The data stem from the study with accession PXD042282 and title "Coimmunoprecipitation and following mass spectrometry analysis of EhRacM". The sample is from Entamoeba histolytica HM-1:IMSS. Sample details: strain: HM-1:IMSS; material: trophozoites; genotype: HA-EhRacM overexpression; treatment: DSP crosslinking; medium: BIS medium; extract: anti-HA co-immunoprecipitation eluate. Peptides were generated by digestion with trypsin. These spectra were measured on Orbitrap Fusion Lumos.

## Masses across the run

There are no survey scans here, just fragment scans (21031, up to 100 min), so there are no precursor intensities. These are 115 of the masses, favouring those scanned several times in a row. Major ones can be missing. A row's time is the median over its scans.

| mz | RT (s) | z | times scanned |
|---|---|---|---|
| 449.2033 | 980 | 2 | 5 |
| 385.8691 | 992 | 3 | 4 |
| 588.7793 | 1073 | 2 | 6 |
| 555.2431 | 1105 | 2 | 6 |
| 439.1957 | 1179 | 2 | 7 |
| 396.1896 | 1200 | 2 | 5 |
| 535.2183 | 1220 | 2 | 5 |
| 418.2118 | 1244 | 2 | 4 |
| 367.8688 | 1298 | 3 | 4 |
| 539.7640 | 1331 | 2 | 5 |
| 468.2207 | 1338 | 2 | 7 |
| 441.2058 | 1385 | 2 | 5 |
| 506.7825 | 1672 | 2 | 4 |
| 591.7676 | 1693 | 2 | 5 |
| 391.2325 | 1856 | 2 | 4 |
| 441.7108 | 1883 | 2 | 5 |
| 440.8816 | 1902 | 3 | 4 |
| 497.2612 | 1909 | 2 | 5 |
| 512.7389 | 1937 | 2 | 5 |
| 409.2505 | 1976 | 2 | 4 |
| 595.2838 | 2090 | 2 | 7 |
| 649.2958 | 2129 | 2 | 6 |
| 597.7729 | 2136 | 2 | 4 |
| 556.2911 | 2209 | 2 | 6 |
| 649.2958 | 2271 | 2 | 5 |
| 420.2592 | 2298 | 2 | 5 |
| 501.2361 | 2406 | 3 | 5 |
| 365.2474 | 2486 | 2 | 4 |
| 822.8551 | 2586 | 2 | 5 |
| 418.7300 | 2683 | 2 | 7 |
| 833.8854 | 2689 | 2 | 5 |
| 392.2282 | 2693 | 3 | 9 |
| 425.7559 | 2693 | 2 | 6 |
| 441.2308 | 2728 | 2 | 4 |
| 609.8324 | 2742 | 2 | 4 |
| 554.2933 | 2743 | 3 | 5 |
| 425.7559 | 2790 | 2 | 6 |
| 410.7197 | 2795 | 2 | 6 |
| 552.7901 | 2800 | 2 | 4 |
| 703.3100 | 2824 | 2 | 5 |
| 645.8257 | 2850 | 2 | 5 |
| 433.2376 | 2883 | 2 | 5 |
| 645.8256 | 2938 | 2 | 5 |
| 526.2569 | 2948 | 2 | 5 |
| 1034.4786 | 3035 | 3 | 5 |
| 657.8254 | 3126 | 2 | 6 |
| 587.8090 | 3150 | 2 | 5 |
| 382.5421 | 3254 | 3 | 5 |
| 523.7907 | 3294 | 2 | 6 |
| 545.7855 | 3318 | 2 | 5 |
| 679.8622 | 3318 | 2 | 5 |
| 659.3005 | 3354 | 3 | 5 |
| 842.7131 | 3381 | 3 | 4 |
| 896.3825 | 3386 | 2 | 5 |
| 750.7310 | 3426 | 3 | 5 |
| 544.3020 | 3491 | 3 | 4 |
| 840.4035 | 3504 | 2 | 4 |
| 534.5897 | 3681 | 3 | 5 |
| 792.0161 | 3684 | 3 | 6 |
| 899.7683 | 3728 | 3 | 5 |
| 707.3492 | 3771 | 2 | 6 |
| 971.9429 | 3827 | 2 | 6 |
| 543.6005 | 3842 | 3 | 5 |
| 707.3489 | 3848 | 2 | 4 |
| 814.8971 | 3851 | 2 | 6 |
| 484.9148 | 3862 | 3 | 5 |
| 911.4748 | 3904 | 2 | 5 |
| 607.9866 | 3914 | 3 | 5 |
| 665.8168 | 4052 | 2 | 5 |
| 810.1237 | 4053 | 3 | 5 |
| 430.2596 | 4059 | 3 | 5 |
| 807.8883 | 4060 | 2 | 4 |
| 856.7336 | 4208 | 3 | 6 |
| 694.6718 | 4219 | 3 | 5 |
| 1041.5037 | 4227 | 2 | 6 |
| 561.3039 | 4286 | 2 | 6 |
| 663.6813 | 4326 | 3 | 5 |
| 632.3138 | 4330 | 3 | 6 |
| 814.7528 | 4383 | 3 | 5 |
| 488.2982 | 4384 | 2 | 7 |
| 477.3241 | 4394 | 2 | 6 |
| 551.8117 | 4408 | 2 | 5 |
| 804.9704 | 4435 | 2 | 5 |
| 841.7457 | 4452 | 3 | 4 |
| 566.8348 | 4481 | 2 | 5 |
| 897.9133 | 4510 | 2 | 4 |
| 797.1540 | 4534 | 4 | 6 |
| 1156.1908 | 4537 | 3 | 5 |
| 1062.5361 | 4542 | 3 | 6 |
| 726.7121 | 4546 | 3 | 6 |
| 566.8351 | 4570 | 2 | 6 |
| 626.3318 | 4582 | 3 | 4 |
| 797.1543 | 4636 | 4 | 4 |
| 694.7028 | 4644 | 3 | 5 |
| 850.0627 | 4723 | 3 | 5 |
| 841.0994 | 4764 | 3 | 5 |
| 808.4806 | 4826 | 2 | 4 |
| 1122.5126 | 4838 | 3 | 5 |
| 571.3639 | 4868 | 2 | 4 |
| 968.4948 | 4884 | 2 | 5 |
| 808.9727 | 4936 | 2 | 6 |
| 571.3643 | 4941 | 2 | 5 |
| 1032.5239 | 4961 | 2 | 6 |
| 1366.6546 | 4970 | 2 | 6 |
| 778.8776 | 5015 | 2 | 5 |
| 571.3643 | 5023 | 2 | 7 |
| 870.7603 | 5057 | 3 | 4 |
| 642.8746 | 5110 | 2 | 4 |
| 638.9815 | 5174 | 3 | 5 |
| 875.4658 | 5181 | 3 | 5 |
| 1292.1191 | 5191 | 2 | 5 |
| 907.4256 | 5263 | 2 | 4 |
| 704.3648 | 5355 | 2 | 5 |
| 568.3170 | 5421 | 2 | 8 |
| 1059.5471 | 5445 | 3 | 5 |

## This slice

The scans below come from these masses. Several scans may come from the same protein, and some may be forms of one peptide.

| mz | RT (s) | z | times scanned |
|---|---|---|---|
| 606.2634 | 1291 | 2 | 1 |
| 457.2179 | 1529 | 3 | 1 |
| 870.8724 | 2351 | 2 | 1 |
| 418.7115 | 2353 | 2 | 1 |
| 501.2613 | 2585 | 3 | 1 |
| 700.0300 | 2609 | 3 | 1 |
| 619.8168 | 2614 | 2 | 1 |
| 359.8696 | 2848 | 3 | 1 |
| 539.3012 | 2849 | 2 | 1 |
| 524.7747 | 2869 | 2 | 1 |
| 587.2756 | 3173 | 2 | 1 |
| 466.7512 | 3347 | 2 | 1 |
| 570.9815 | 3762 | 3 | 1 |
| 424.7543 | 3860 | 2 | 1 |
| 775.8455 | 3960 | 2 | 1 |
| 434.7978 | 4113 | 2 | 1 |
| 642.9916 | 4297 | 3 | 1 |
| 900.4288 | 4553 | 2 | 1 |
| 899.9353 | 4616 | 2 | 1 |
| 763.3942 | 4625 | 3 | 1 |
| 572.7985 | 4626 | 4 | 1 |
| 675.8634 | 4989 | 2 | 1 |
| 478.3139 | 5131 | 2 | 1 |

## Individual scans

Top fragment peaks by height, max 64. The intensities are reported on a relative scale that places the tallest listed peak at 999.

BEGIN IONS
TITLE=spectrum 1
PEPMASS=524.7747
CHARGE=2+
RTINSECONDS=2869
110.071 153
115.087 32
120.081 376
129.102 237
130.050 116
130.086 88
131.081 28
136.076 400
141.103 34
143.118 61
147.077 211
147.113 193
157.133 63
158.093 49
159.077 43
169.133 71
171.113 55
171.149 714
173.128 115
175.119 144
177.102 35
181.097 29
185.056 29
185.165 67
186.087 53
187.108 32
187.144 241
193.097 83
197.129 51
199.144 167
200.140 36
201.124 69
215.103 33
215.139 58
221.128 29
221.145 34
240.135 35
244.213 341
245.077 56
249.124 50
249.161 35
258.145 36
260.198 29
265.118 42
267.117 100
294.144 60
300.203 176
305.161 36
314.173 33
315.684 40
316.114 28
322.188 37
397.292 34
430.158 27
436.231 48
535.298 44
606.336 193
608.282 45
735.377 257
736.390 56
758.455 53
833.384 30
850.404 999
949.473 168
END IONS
Peak identities: 850.40 is y7 | 171.15 is a2 | 120.08 is imm. F | 735.38 is y6 | 606.34 is y5 | 949.47 is y8 | 199.14 is b2 | 175.12 is y1 | 245.08 is int. DE | 186.09 is int. AN | 158.09 is y1-NH3 | 535.30 is y4 | 322.19 is y2 | 305.16 is y2-NH3 | 215.10 is int. VD | 314.17 is b3 | 187.11 is int. VD-CO | 833.38 is y7-NH3 | 316.11 is int. DEA | 430.16 is int. DEAN
Putative peptide: VVDEANVFR (0.99)

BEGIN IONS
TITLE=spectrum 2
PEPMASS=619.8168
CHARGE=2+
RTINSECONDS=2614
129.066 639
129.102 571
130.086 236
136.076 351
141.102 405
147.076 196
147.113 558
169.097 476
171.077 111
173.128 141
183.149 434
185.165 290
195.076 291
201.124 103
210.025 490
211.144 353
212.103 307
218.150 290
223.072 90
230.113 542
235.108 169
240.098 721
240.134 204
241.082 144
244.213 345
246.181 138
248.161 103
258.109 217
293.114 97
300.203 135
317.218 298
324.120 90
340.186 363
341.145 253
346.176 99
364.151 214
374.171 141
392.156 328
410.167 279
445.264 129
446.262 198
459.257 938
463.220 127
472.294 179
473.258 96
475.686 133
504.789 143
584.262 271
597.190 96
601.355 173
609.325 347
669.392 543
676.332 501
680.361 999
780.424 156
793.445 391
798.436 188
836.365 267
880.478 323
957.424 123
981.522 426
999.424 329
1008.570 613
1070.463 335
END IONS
Peak identities: 680.36 is y6 | 240.10 is b2-H2O | 129.10 is y1-H2O | 147.11 is y1 | 230.11 is a2 | 981.52 is y9 | 793.45 is y7 | 136.08 is imm. Y | 609.33 is y5 | 880.48 is y8 | 317.22 is y3 | 218.15 is y2 | 341.15 is b3-H2O | 130.09 is y1-NH3 | 258.11 is b2 | 364.15 is int. AYE | 446.26 is y4 | 241.08 is b2-NH3 | 463.22 is int. AYEV | 201.12 is y2-NH3
Putative peptide: EQTSIAYEVAK (0.99)

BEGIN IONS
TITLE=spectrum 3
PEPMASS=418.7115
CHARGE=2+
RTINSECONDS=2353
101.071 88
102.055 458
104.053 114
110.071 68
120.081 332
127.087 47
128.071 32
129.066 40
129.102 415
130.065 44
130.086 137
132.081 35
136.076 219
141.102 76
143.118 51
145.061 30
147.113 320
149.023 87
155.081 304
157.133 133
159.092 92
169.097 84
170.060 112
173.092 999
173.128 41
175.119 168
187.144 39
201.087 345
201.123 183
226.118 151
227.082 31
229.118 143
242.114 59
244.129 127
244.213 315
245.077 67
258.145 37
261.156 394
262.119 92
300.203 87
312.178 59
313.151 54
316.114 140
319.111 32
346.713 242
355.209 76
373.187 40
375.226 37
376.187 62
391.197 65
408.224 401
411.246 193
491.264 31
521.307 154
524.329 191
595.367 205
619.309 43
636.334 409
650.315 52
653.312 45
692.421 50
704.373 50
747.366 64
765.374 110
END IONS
Peak identities: 173.09 is a2 | 102.06 is imm. E | 129.10 is y1-H2O | 636.33 is y5 | 408.22 is y3 | 261.16 is y2 | 201.09 is b2 | 120.08 is imm. F | 147.11 is y1 | 201.12 is int. DI-CO | 521.31 is y4 | 229.12 is int. DI | 316.11 is b3 | 130.09 is y1-NH3 | 244.13 is y2-NH3 | 765.37 is y6 | 262.12 is int. FN | 245.08 is int. ED | 391.20 is y3-NH3 | 747.37 is y6-H2O | 376.19 is int. DIF | 619.31 is y5-NH3
Putative peptide: AEDIFNK (0.99)

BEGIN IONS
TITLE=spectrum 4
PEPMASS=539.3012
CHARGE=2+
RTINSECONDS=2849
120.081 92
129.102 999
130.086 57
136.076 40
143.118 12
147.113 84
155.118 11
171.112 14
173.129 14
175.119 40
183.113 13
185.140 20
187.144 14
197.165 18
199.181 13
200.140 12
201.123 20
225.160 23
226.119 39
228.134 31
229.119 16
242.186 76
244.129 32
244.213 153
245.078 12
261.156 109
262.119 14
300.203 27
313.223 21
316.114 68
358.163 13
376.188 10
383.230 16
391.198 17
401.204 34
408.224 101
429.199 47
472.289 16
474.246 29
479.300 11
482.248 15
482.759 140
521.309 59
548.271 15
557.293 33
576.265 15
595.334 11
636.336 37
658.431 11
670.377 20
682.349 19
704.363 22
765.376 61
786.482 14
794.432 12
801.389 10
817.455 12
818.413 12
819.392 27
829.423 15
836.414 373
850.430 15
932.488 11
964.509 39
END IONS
Relative to scan 3, the neutral mass is about 241.18 Da heavier. The peaks in common include scan 3's y1, y2, y3, y4, y5 and y6. Moved by the same mass: scan 3's b3 to 557.29 (b5 here).
Peak identities: 129.10 is y1-H2O | 836.41 is y7 | 482.76 is y8^2 | 261.16 is y2 | 408.22 is y3 | 120.08 is imm. F | 147.11 is y1 | 242.19 is b2 | 316.11 is int. AED | 765.38 is y6 | 521.31 is y4 | 130.09 is y1-NH3 | 429.20 is int. AEDI | 964.51 is y8 | 636.34 is y5 | 557.29 is b5 | 244.13 is y2-NH3 | 474.25 is y8-NH3^2 | 819.39 is y7-NH3 | 225.16 is b2-NH3 | 313.22 is b3 | 670.38 is b6 | 201.12 is int. DI-CO | 391.20 is y3-NH3 | 229.12 is int. DI | 262.12 is int. FN | 358.16 is int. EDI | 200.14 is int. KA | 245.08 is int. ED | 376.19 is int. DIF
Putative peptide: LKAEDIFNK (0.99)

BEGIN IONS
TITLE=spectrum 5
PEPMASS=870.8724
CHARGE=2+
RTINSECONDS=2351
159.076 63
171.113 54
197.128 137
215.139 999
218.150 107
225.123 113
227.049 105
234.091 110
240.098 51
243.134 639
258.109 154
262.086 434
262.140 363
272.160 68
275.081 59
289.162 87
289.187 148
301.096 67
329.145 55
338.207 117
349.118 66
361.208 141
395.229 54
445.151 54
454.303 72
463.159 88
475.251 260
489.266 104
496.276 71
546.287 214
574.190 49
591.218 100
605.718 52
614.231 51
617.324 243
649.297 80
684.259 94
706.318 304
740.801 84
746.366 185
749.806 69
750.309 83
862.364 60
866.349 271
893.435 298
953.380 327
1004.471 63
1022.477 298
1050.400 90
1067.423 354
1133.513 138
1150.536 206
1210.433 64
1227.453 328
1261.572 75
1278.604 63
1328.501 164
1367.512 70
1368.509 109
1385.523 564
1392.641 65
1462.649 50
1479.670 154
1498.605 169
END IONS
Peak identities: 262.09 is b2 | 1022.48 is y10 | 893.44 is y9 | 475.25 is y5 | 617.32 is y7 | 546.29 is y6 | 1150.54 is y11 | 746.37 is y8 | 258.11 is int. AGE | 1479.67 is y14 | 289.19 is y3 | 1133.51 is y11-NH3 | 234.09 is a2 | 218.15 is y2 | 591.22 is b5 | 463.16 is b4 | 1261.57 is y12-NH3 | 272.16 is y3-NH3 | 349.12 is b3 | 1392.64 is y13 | 1278.60 is y12 | 1004.47 is y10-H2O | 862.36 is prec-NH3^2 | 329.15 is int. EAAG | 445.15 is b4-H2O | 240.10 is int. AGE-H2O | 1462.65 is y14-NH3 | 574.19 is b5-NH3
Putative peptide: TC[+57.0215]SNQQEFEAAGEAAK (0.90)
Apparently also in the isolation window: EILGTC[+57.0215]NSC[+57.0215]GC[+57.0215]QVDK [z=2] - 243.13 is b2 | 262.14 is y2 | 361.21 is y3 | 489.27 is y4 | 649.30 is y5 | 706.32 is y6 | 866.35 is y7 | 953.38 is y8 | 1067.42 is y9 | 1227.45 is y10 | 1328.50 is y11 | 1385.52 is y12 | 1498.61 is y13

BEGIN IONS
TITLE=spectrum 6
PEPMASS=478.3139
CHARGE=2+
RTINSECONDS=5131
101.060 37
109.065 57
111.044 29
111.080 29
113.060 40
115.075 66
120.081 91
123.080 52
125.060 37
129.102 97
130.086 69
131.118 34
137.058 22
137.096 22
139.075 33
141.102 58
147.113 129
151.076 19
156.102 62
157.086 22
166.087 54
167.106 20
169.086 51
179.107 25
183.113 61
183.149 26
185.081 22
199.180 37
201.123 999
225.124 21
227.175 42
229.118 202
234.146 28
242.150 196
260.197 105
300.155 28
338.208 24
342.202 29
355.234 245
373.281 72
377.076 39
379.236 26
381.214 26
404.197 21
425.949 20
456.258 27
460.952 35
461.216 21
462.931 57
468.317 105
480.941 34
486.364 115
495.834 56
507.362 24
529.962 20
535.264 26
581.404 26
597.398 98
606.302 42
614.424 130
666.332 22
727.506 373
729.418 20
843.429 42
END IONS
Peak identities: 201.12 is a2 | 727.51 is y6 | 355.23 is int. IIQ | 229.12 is b2 | 242.15 is int. IQ | 614.42 is y5 | 147.11 is y1 | 486.36 is y4 | 468.32 is int. IIQL | 260.20 is y2 | 597.40 is y5-NH3 | 129.10 is y1-H2O | 373.28 is y3 | 130.09 is y1-NH3 | 227.18 is int. II | 199.18 is int. II-CO | 342.20 is b3
Putative peptide: DIIQLLLK (0.99)

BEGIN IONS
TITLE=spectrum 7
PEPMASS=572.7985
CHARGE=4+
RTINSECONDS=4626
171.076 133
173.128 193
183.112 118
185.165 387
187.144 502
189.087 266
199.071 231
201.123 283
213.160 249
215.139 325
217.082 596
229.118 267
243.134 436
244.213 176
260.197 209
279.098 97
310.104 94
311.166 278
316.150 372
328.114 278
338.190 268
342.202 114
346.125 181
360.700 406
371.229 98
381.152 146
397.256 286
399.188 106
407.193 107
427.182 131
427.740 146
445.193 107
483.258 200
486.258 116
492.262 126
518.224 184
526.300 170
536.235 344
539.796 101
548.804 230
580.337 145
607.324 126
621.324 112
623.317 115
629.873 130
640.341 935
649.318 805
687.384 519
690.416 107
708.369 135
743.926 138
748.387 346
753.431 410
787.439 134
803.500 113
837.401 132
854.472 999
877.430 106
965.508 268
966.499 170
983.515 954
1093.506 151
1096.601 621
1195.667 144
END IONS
Peak identities: 854.47 is y7 | 983.52 is y8 | 640.34 is y5 | 649.32 is b5 | 1096.60 is y9 | 217.08 is int. ES | 187.14 is int. TI-CO | 243.13 is int. EL | 753.43 is y6 | 185.17 is int. LV-CO | 316.15 is int. VES | 748.39 is b6 | 536.24 is b4 | 215.14 is int. TI | 397.26 is y3 | 201.12 is int. VE-CO | 328.11 is int. ESE-H2O | 965.51 is y8-H2O | 229.12 is int. VE | 189.09 is int. ES-CO | 213.16 is int. LV | 199.07 is int. ES-H2O | 548.80 is y9^2 | 260.20 is y2 | 483.26 is y8-H2O^2 | 518.22 is b4-H2O | 346.13 is int. ESE | 966.50 is y8-NH3 | 526.30 is y4 | 1093.51 is b9 | 381.15 is int. NEH | 427.74 is y7^2 | 1195.67 is y10 | 492.26 is y8^2 | 486.26 is int. DKEL | 623.32 is y5-NH3 | 342.20 is int. ELV | 621.32 is a5 | 445.19 is int. VESE | 407.19 is b3 | 877.43 is b7 | 539.80 is y9-H2O^2 | 371.23 is int. KEL | 279.10 is b2
Putative peptide: YDKELVESEVLETINEHLK (0.99)

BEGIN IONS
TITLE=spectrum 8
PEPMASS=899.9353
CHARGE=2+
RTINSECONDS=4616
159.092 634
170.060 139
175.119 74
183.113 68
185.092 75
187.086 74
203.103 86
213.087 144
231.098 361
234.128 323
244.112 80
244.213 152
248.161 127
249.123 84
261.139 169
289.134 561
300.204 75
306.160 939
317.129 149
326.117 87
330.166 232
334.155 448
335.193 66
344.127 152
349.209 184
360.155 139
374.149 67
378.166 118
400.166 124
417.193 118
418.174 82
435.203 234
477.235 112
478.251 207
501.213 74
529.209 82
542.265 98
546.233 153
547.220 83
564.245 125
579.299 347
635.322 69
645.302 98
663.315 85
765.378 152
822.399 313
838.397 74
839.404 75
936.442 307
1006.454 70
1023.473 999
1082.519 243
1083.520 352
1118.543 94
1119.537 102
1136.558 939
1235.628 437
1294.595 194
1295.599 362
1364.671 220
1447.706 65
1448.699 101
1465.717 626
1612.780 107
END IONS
Peak identities: 1023.47 is y9 | 306.16 is a2 | 1136.56 is y10 | 159.09 is imm. W | 1465.72 is y13 | 334.16 is b2 | 1235.63 is y11 | 231.10 is int. TE | 579.30 is y5 | 822.40 is y7 | 936.44 is y8 | 435.20 is b3 | 330.17 is int. TEV | 1364.67 is y12 | 478.25 is y4 | 349.21 is y3 | 546.23 is b4-H2O | 765.38 is y6 | 213.09 is int. TE-H2O | 360.16 is int. FTE-H2O | 248.16 is y2 | 564.25 is b4 | 417.19 is b3-H2O | 378.17 is int. FTE | 477.24 is int. FTEV | 1612.78 is y14 | 1119.54 is y10-NH3 | 1448.70 is y13-NH3 | 645.30 is b5-H2O | 1118.54 is y10-H2O | 203.10 is int. TT | 663.32 is b5 | 249.12 is int. FT | 185.09 is int. TT-H2O | 1006.45 is y9-NH3 | 635.32 is a5 | 1447.71 is y13-H2O
Putative peptide: WFTEVLSNGWTETTK (0.99)

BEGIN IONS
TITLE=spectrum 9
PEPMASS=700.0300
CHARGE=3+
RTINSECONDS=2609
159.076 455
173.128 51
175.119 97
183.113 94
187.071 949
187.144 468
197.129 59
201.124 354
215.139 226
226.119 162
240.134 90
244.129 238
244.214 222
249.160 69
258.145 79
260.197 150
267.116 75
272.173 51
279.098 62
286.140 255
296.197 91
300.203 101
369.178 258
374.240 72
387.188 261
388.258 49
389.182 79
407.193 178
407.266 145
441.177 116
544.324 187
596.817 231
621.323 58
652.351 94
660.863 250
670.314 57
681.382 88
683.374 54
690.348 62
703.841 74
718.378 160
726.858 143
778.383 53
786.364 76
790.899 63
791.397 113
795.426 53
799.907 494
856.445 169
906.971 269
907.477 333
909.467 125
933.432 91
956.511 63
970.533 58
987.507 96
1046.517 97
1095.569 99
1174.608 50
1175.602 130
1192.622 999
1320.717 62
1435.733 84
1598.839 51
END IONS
Peak identities: 1192.62 is y10 | 187.07 is b2 | 799.91 is y13^2 | 187.14 is int. TI-CO | 159.08 is a2 | 201.12 is int. VT | 907.48 is y15^2+i | 906.97 is y15^2 | 387.19 is b4 | 369.18 is b4-H2O | 286.14 is b3 | 660.86 is y11^2 | 244.13 is int. DK | 596.82 is y10^2 | 215.14 is int. TI | 544.32 is y4 | 407.19 is int. YDK | 856.45 is y14^2 | 718.38 is y12^2 | 260.20 is y2 | 407.27 is y3 | 1175.60 is y10-NH3 | 909.47 is y7 | 791.40 is y13-NH3^2 | 1095.57 is y9 | 183.11 is int. VT-H2O | 652.35 is y11-NH3^2 | 681.38 is y5 | 1435.73 is y12 | 258.15 is a3 | 956.51 is y16^2 | 790.90 is y13-H2O^2 | 1320.72 is y11 | 279.10 is int. YD | 197.13 is int. TI-H2O | 795.43 is y6 | 173.13 is int. VT-CO | 1174.61 is y10-H2O
Putative peptide: GEVTIYDKPSVNNHHFIK (0.99)

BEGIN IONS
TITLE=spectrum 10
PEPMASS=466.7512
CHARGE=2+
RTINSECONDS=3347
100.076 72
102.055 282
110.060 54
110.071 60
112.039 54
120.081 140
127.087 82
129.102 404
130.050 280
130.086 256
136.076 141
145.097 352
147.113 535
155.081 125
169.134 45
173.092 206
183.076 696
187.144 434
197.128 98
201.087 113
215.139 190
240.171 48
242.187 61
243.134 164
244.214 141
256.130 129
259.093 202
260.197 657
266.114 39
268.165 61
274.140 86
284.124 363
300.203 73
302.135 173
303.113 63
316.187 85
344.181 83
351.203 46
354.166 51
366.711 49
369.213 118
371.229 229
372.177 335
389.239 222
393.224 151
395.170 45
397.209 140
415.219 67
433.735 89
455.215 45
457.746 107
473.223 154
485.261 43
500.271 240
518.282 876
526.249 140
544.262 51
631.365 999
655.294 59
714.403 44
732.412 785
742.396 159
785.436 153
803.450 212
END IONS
Peak identities: 631.37 is y5 | 518.28 is y4 | 732.41 is y6 | 183.08 is b2-H2O | 260.20 is y2 | 147.11 is y1 | 187.14 is int. TI-CO | 129.10 is y1-H2O | 284.12 is b3-H2O | 372.18 is int. IEE | 102.06 is a1 | 130.05 is b1 | 130.09 is y1-NH3 | 500.27 is y4-H2O | 371.23 is y3-H2O | 389.24 is y3 | 803.45 is y7 | 173.09 is a2 | 259.09 is int. EE | 215.14 is int. TI | 302.14 is b3 | 243.13 is int. IE | 473.22 is int. TIEE | 785.44 is y7-H2O | 393.22 is y7-H2O^2 | 397.21 is b4-H2O | 526.25 is b5-H2O | 201.09 is b2 | 457.75 is prec-H2O^2 | 197.13 is int. TI-H2O | 274.14 is a3 | 316.19 is y5^2 | 344.18 is int. TIE | 415.22 is b4 | 242.19 is y2-H2O | 655.29 is b6-H2O | 354.17 is int. IEE-H2O | 544.26 is b5 | 366.71 is y6^2 | 714.40 is y6-H2O | 485.26 is int. IEEL
Putative peptide: [+42.0106]-SATIEELK (0.99)

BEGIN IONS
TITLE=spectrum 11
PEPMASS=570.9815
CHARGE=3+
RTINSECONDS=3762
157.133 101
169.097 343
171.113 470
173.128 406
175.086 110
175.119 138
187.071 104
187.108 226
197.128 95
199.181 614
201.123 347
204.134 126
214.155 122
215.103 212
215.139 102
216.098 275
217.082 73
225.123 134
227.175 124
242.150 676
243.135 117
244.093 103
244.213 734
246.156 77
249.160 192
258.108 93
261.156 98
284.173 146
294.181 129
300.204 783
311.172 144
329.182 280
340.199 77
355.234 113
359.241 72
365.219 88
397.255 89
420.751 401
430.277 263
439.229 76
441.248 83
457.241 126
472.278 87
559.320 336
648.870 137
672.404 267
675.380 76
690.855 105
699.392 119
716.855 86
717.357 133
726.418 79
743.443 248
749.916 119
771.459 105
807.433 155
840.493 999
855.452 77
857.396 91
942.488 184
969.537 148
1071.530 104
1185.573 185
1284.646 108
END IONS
Peak identities: 199.18 is a2 | 1185.57 is y10 | 942.49 is y8 | 284.17 is y2 | 227.18 is b2 | 1284.65 is y11 | 690.86 is y12-NH3^2 | 1071.53 is y9 | 397.26 is y3 | 726.42 is y6 | 855.45 is y7
Putative peptide: LISIVNESEDTIIHK (0.90)
Apparently also in the isolation window: GIEPALEAIAR [z=2] - 171.11 is b2 | 175.12 is y1 | 246.16 is y2 | 359.24 is y3 | 430.28 is y4 | 559.32 is y5 | 672.40 is y6 | 743.44 is y7 | 840.49 is y8 | 969.54 is y9

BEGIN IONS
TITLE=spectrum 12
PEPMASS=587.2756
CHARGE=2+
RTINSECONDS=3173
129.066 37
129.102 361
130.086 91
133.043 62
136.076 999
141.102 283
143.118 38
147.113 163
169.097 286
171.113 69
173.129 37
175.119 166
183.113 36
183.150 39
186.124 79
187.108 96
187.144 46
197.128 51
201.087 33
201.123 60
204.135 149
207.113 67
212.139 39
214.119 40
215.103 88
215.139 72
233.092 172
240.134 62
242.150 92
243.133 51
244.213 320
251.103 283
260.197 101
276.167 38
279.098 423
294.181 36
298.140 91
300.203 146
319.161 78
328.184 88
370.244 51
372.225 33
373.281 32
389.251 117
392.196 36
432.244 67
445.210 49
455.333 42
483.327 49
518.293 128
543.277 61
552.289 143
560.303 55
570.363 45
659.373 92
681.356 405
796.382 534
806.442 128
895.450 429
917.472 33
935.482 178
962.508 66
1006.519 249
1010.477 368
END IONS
Peak identities: 136.08 is imm. Y | 796.38 is y6 | 895.45 is y7 | 279.10 is b2 | 681.36 is y5 | 1010.48 is y8 | 251.10 is a2 | 175.12 is y1 | 518.29 is y4 | 389.25 is y3 | 187.11 is int. DV-CO | 215.10 is int. DV | 215.14 is int. LT | 197.13 is int. LT-H2O | 243.13 is int. EL | 187.14 is int. LT-CO | 276.17 is y2 | 372.23 is y3-NH3
Putative peptide: YDVDYELTR (0.99)
Apparently also in the isolation window: APAEFVQIDGK [z=2] - 147.11 is y1 | 169.10 is b2 | 204.14 is y2 | 240.13 is b3 | 319.16 is y3 | 432.24 is y4 | 560.30 is y5 | 659.37 is y6 | 806.44 is y7 | 935.48 is y8 | 1006.52 is y9

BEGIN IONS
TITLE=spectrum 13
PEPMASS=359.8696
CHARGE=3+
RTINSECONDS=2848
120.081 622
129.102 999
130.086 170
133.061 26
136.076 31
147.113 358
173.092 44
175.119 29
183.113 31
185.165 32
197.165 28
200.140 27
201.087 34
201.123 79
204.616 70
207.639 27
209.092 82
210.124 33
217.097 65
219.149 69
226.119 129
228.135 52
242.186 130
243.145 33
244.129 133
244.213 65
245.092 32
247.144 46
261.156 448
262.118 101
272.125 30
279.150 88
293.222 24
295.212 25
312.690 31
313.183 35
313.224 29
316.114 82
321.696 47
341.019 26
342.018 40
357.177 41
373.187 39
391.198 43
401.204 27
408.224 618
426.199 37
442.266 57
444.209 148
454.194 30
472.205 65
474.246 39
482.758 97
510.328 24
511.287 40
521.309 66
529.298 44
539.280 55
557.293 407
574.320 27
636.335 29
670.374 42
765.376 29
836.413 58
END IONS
The same neutral mass as scan 4, at another charge and at about the same time. The peaks in common include scan 4's y1, y2, y3, y4, y5, y6, y7 and y8^2.
Peak identities: 129.10 is y1-H2O | 120.08 is imm. F | 408.22 is y3 | 261.16 is y2 | 557.29 is b5 | 147.11 is y1 | 130.09 is y1-NH3 | 444.21 is int. KAED | 244.13 is y2-NH3 | 242.19 is b2 | 262.12 is int. FN | 482.76 is y8^2 | 279.15 is b5^2 | 316.11 is int. AED | 204.62 is y3^2 | 521.31 is y4 | 836.41 is y7 | 442.27 is b4 | 539.28 is b5-H2O | 173.09 is int. AE-CO | 529.30 is a5 | 391.20 is y3-NH3 | 670.37 is b6 | 474.25 is y8-NH3^2 | 201.09 is int. AE | 243.15 is y2-H2O | 313.22 is b3 | 765.38 is y6 | 636.34 is y5 | 200.14 is int. KA | 295.21 is b3-H2O
Putative peptide: LKAEDIFNK (0.99)

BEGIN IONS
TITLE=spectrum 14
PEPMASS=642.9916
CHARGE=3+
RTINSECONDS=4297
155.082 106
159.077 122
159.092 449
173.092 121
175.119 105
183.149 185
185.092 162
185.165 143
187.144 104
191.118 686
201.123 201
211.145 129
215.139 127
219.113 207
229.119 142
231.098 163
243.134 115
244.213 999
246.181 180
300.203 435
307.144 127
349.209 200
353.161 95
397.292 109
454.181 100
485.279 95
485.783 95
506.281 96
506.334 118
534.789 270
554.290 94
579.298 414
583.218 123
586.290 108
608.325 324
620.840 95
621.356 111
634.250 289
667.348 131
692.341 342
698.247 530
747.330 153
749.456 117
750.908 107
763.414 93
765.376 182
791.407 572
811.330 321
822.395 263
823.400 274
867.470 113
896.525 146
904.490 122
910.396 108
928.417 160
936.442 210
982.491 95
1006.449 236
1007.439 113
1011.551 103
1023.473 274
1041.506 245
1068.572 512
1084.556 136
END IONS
Relative to scan 8, the neutral mass is about 128.10 Da heavier. Shared peaks include scan 8's y3, y5, y6, y7, y8 and y9. Moved by the same mass: that scan's b4 to 692.34 (b5 here), b5 to 791.41 (b6 here).
Peak identities: 791.41 is b6 | 159.09 is imm. W | 579.30 is y5 | 692.34 is b5 | 1023.47 is y9 | 823.40 is y7+i | 822.40 is y7 | 1006.45 is y9-NH3 | 936.44 is y8 | 349.21 is y3 | 765.38 is y6 | 904.49 is b7 | 763.41 is a6
Putative peptide: KWFTEVLSNGWTETTK (0.99)
Apparently also in the isolation window: AFGDFKDFLVK [z=2] - 219.11 is b2 | 246.18 is y2 | 506.33 is y4 | 621.36 is y5 | 749.46 is y6 | 896.53 is y7 | 928.42 is b8 | 1011.55 is y8 | 1041.51 is b9 | 1068.57 is y9

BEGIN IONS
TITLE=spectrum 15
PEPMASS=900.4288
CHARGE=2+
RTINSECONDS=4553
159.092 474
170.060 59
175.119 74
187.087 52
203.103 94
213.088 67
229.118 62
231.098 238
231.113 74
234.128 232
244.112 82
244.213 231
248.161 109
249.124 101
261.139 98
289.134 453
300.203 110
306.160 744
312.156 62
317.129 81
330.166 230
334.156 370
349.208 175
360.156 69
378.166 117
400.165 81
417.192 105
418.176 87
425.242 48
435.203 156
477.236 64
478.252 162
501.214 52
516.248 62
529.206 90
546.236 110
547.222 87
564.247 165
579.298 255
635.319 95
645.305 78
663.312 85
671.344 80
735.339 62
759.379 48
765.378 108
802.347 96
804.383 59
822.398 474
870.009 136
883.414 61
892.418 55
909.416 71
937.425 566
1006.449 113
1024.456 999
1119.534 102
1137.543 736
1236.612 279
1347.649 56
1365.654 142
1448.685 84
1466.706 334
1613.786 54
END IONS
Against scan 8, the neutral mass is about 0.99 Da heavier. Shared peaks include that scan's b4, b5, y2, y3, y4, y5, y6 and y7. Shifted by that mass: scan 8's y8 to 937.43, y9 to 1024.46, y10 to 1137.54, y11 to 1236.61, y12 to 1365.65.
Peak identities: 1024.46 is y9 | 306.16 is a2 | 1137.54 is y10 | 937.43 is y8 | 159.09 is imm. W | 822.40 is y7 | 334.16 is b2 | 1466.71 is y13 | 1236.61 is y11 | 579.30 is y5 | 231.10 is int. TE | 330.17 is int. TEV | 349.21 is y3 | 564.25 is b4 | 478.25 is y4 | 435.20 is b3 | 1365.65 is y12 | 378.17 is int. FTE | 1006.45 is y9-H2O | 546.24 is b4-H2O | 248.16 is y2 | 765.38 is y6 | 417.19 is b3-H2O | 1119.53 is y10-H2O | 249.12 is int. FT | 635.32 is a5 | 203.10 is int. TT | 663.31 is b5 | 1448.69 is y13-H2O | 645.31 is b5-H2O | 231.11 is int. FT-H2O | 360.16 is int. FTE-H2O | 213.09 is int. TE-H2O | 477.24 is int. FTEV | 229.12 is int. EV | 312.16 is int. TEV-H2O | 804.38 is y7-H2O | 1347.65 is y12-H2O | 1613.79 is y14
Putative peptide: WFTEVLSN[+0.9840]GWTETTK (0.99)

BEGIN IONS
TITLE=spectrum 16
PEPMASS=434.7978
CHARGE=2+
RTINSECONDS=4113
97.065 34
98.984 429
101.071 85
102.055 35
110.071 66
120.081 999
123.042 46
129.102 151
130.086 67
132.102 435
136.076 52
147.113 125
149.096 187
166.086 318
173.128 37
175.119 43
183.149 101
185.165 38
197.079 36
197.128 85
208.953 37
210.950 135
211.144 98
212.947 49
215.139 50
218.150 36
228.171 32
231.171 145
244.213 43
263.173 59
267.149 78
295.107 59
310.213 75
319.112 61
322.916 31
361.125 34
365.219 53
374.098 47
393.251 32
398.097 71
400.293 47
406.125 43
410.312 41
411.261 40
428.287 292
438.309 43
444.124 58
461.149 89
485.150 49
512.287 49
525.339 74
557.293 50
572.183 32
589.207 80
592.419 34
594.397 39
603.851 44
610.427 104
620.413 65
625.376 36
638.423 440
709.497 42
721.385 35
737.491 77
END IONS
Peak identities: 638.42 is b6 | 132.10 is y1 | 428.29 is b4 | 231.17 is y2 | 610.43 is a6 | 211.14 is b2-NH3 | 737.49 is b7 | 310.21 is int. VPL | 525.34 is b5 | 620.41 is b6-H2O | 263.17 is b5^2 | 400.29 is a4 | 709.50 is a7 | 411.26 is b4-NH3 | 228.17 is b2
Putative peptide: KVTVPLVL (0.98)

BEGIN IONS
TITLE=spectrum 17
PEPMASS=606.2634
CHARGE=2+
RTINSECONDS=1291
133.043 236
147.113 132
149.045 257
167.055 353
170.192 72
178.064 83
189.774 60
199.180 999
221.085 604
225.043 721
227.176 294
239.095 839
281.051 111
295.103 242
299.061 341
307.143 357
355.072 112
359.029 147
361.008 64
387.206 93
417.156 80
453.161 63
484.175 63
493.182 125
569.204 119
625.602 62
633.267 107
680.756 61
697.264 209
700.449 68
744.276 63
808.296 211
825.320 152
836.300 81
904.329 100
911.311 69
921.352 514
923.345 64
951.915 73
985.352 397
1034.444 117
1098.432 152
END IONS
Peak identities: 199.18 is a2 | 921.35 is y7-CH4SO | 985.35 is y7 | 307.14 is y2 | 227.18 is b2 | 133.04 is imm. C(cam) | 808.30 is y6-NH3 | 697.26 is y5 | 825.32 is y6 | 1098.43 is y8 | 147.11 is y1 | 493.18 is y7^2 | 569.20 is y4 | 1034.44 is y8-CH4SO | 633.27 is y5-CH4SO | 387.21 is b3 | 417.16 is int. C[+57.0215]QQ | 484.18 is y7-H2O^2
Putative peptide: IIC[+57.0215]QQM[+15.9949]DC[+57.0215]K (0.99)

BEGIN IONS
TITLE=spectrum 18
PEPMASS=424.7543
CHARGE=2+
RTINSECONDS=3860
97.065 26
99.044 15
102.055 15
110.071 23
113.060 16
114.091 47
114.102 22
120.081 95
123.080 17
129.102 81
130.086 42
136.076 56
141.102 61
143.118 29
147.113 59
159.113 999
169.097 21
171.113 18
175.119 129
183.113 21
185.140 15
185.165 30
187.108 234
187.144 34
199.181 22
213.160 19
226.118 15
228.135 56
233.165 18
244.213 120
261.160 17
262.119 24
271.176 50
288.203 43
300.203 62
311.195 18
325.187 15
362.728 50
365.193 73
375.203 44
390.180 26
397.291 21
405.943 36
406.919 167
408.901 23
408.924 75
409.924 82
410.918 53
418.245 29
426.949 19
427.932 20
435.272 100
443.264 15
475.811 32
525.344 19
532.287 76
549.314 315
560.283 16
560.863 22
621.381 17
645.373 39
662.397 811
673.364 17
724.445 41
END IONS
Peak identities: 159.11 is a2 | 662.40 is y5 | 549.31 is y4 | 187.11 is b2 | 175.12 is y1 | 435.27 is y3 | 120.08 is imm. F | 532.29 is y4-NH3 | 228.14 is int. LN | 271.18 is y2-NH3 | 375.20 is int. LNF | 288.20 is y2 | 645.37 is y5-NH3 | 185.17 is int. VL-CO | 418.25 is y3-NH3 | 262.12 is int. NF | 169.10 is b2-H2O | 213.16 is int. VL | 233.17 is int. FI-CO | 261.16 is int. FI
Putative peptide: SVLNFIR (0.99)

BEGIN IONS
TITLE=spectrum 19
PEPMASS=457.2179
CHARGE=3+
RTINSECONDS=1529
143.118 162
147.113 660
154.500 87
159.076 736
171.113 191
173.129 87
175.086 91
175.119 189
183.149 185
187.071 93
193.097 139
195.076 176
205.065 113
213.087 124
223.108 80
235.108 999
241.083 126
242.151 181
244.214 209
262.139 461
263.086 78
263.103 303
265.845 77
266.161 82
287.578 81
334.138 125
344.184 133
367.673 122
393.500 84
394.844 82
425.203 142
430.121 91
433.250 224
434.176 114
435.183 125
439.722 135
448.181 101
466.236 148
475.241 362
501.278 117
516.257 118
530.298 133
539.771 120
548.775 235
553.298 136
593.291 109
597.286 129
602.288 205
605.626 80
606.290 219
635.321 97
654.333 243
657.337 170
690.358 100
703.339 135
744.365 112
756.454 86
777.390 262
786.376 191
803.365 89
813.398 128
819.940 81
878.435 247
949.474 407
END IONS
Peak identities: 159.08 is b2 | 147.11 is y1 | 262.14 is y2 | 949.47 is y8 | 475.24 is y8^2 | 777.39 is y6 | 878.44 is y7 | 548.78 is y9^2 | 606.29 is y10^2 | 466.24 is y8-H2O^2 | 425.20 is y3 | 553.30 is y4 | 439.72 is y7^2 | 597.29 is y10-H2O^2 | 334.14 is int. ADF | 539.77 is y9-H2O^2 | 516.26 is int. SHKY | 690.36 is y5
Putative peptide: SADFATSHKYDK (0.99)

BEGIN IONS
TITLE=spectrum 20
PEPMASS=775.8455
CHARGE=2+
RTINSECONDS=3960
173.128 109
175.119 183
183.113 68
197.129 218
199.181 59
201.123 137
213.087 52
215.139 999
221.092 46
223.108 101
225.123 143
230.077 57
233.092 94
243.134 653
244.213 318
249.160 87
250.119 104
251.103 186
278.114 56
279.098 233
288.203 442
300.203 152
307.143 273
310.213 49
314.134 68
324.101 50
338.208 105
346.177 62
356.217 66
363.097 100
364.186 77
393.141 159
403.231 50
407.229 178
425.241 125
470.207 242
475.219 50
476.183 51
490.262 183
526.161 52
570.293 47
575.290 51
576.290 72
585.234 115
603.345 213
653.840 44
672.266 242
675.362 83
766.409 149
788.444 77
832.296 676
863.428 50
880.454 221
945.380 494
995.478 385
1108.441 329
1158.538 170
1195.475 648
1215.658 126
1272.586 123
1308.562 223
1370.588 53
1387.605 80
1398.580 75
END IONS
Peak identities: 288.20 is y2 | 995.48 is y8 | 279.10 is b2 | 880.45 is y7 | 603.35 is y5 | 251.10 is a2 | 175.12 is y1 | 490.26 is y4 | 1158.54 is y9 | 393.14 is b3 | 766.41 is y6 | 1272.59 is y10 | 1387.61 is y11 | 364.19 is int. YLS | 346.18 is int. YLS-H2O | 1370.59 is y11-NH3 | 403.23 is y3 | 863.43 is y7-NH3
Putative peptide: YDNYDNYLSDLR (0.99)

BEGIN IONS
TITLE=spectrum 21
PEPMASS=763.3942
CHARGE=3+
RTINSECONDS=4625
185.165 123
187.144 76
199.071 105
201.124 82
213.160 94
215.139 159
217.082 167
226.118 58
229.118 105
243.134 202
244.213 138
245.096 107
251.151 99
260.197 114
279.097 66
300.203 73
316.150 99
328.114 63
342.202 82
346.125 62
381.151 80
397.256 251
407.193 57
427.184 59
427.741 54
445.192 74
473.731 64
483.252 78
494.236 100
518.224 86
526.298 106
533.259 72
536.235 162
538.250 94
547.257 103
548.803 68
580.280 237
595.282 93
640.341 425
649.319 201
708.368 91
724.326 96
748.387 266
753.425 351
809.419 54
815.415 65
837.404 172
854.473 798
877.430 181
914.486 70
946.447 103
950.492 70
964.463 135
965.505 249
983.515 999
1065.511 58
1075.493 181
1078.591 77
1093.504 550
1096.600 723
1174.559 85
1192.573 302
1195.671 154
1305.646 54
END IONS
The same neutral mass as scan 7, at another charge and at about the same time. Shared peaks include scan 7's y5, y6, y7, y7^2, y8, y9, y9^2 and y10.
Peak identities: 983.52 is y8 | 854.47 is y7 | 1096.60 is y9 | 1093.50 is b9 | 640.34 is y5 | 753.43 is y6 | 1192.57 is b10 | 748.39 is b6 | 397.26 is y3 | 965.51 is y8-H2O | 243.13 is int. EL | 649.32 is b5 | 877.43 is b7 | 1075.49 is b9-H2O | 217.08 is int. ES | 536.24 is b4 | 215.14 is int. TI | 1195.67 is y10 | 964.46 is b8 | 185.17 is int. LV-CO | 260.20 is y2 | 526.30 is y4 | 199.07 is int. ES-H2O | 229.12 is int. VE | 547.26 is b9^2 | 494.24 is int. INEH | 316.15 is int. VES | 251.15 is int. HL | 213.16 is int. LV | 538.25 is b9-H2O^2 | 518.22 is b4-H2O | 1174.56 is b10-H2O | 201.12 is int. VE-CO | 342.20 is int. ELV | 381.15 is int. NEH | 483.25 is y8-H2O^2 | 1078.59 is y9-H2O | 187.14 is int. TI-CO | 445.19 is int. VESE | 548.80 is y9^2 | 279.10 is b2 | 473.73 is b8-H2O^2 | 328.11 is int. ESE-H2O | 346.13 is int. ESE | 1065.51 is a9 | 407.19 is b3 | 427.74 is y7^2 | 1305.65 is b11
Putative peptide: YDKELVESEVLETINEHLK (0.99)

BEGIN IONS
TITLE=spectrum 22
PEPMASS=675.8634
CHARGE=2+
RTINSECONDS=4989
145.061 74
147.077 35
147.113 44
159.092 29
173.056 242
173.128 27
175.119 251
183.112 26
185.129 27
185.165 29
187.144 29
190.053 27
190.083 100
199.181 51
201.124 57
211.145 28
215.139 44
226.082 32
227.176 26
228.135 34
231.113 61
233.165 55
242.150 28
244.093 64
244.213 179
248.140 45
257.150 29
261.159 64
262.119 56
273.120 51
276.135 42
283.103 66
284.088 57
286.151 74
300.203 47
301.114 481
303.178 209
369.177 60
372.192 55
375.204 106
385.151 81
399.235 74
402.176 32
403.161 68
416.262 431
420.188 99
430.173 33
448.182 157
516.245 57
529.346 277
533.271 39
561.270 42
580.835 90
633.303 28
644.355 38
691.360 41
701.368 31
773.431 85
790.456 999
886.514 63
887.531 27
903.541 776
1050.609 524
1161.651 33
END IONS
Peak identities: 790.46 is y6 | 903.54 is y7 | 1050.61 is y8 | 301.11 is b3 | 416.26 is y3 | 529.35 is y4 | 175.12 is y1 | 173.06 is b2 | 303.18 is y2 | 448.18 is b4 | 375.20 is int. FLN | 420.19 is a4 | 773.43 is y6-NH3 | 399.24 is y3-NH3 | 145.06 is a2 | 286.15 is y2-NH3 | 283.10 is b3-H2O | 261.16 is int. FL | 244.09 is int. DQ | 886.51 is y7-NH3 | 284.09 is b3-NH3 | 262.12 is int. NF | 233.17 is int. FL-CO | 273.12 is a3 | 199.18 is int. IL-CO | 248.14 is int. QF-CO | 561.27 is b5 | 276.14 is int. QF | 533.27 is a5 | 228.14 is int. LN | 430.17 is b4-H2O | 1161.65 is y9-NH3 | 242.15 is int. LQ | 227.18 is int. IL
Putative peptide: GDQFLNFILQR (0.99)

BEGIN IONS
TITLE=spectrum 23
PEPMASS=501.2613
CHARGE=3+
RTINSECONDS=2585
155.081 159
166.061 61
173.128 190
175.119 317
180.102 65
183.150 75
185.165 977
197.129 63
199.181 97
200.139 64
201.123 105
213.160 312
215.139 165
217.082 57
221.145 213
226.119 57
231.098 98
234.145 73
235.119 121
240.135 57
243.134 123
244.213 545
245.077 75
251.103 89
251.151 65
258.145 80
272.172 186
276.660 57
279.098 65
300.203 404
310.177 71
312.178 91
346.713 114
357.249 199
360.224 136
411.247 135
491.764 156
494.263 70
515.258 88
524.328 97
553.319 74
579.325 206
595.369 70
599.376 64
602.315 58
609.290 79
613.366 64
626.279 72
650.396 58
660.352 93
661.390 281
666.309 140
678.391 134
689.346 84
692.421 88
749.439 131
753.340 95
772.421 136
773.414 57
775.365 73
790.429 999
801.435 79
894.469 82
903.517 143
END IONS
Peak identities: 579.33 is b6 | 173.13 is a2 | 666.31 is y6 | 678.39 is b7 | 201.12 is b2 | 753.34 is y7 | 689.35 is y7-CH4SO | 609.29 is y5 | 234.15 is y2 | 494.26 is y4 | 602.32 is y6-CH4SO | 650.40 is a7
Putative peptide: SLLHGAVASGDIM[+15.9949]SK (0.90)

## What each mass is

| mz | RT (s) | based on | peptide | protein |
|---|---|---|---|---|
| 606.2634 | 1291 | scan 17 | IIC[+57.0215]QQM[+15.9949]DC[+57.0215]K | Uncharacterized protein (C4LWH9) |
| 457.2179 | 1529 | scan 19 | SADFATSHKYDK | START domain-containing protein (C4M2S3) |
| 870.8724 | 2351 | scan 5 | TC[+57.0215]SNQQEFEAAGEAAK | START domain-containing protein (C4M2S3) |
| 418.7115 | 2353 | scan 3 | AEDIFNK | START domain-containing protein (C4M2S3) |
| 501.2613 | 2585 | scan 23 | SLLHGAVASGDIM[+15.9949]SK | Uncharacterized protein (C4LWH9) |
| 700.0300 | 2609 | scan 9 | GEVTIYDKPSVNNHHFIK | START domain-containing protein (C4M2S3) |
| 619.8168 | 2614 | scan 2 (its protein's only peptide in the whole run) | EQTSIAYEVAK | Uncharacterized protein (C4M3A6) (rests on one peptide) |
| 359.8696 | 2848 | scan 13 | LKAEDIFNK | START domain-containing protein (C4M2S3) |
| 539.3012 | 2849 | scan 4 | LKAEDIFNK | START domain-containing protein (C4M2S3) |
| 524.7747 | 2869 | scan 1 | VVDEANVFR | Uncharacterized protein (C4LWH9) |
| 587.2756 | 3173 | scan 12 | YDVDYELTR | Uncharacterized protein (C4LWH9) |
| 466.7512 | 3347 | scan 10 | [+42.0106]-SATIEELK | START domain-containing protein (C4M2S3) |
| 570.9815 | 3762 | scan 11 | LISIVNESEDTIIHK | Uncharacterized protein (C4LWH9) |
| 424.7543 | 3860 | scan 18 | SVLNFIR | Uncharacterized protein (C4LWH9) |
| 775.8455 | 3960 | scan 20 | YDNYDNYLSDLR | Uncharacterized protein (C4LWH9) |
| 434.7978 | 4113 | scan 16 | KVTVPLVL | Uncharacterized protein (C4LWH9) |
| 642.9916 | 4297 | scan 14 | KWFTEVLSNGWTETTK | START domain-containing protein (C4M2S3) |
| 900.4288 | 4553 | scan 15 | WFTEVLSN[+0.9840]GWTETTK | START domain-containing protein (C4M2S3) |
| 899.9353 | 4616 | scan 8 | WFTEVLSNGWTETTK | START domain-containing protein (C4M2S3) |
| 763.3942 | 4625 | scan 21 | YDKELVESEVLETINEHLK | START domain-containing protein (C4M2S3) |
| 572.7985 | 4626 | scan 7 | YDKELVESEVLETINEHLK | START domain-containing protein (C4M2S3) |
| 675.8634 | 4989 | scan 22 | GDQFLNFILQR | Uncharacterized protein (C4LWH9) |
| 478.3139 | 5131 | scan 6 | DIIQLLLK | Uncharacterized protein (C4LWH9) |

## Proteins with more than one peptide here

- Scans 1, 6, 11, 12, 16, 17, 18, 20, 22 and 23: 10 peptides of Uncharacterized protein (EHI_096670, C4LWH9). These scans cover residues 221-235, 303-309, 521-529, 820-831, 1344-1354, 1798-1806, 1848-1862, 2546-2554, 2715-2722 and 2863-2870 of its 2870 residues.
- Scans 3, 4, 5, 7, 8, 9, 10, 13, 14, 15, 19 and 21: 9 peptides of START domain-containing protein (EHI_161070, C4M2S3). These scans cover residues 2-59, 66-74 and 77-104 of its 211 residues.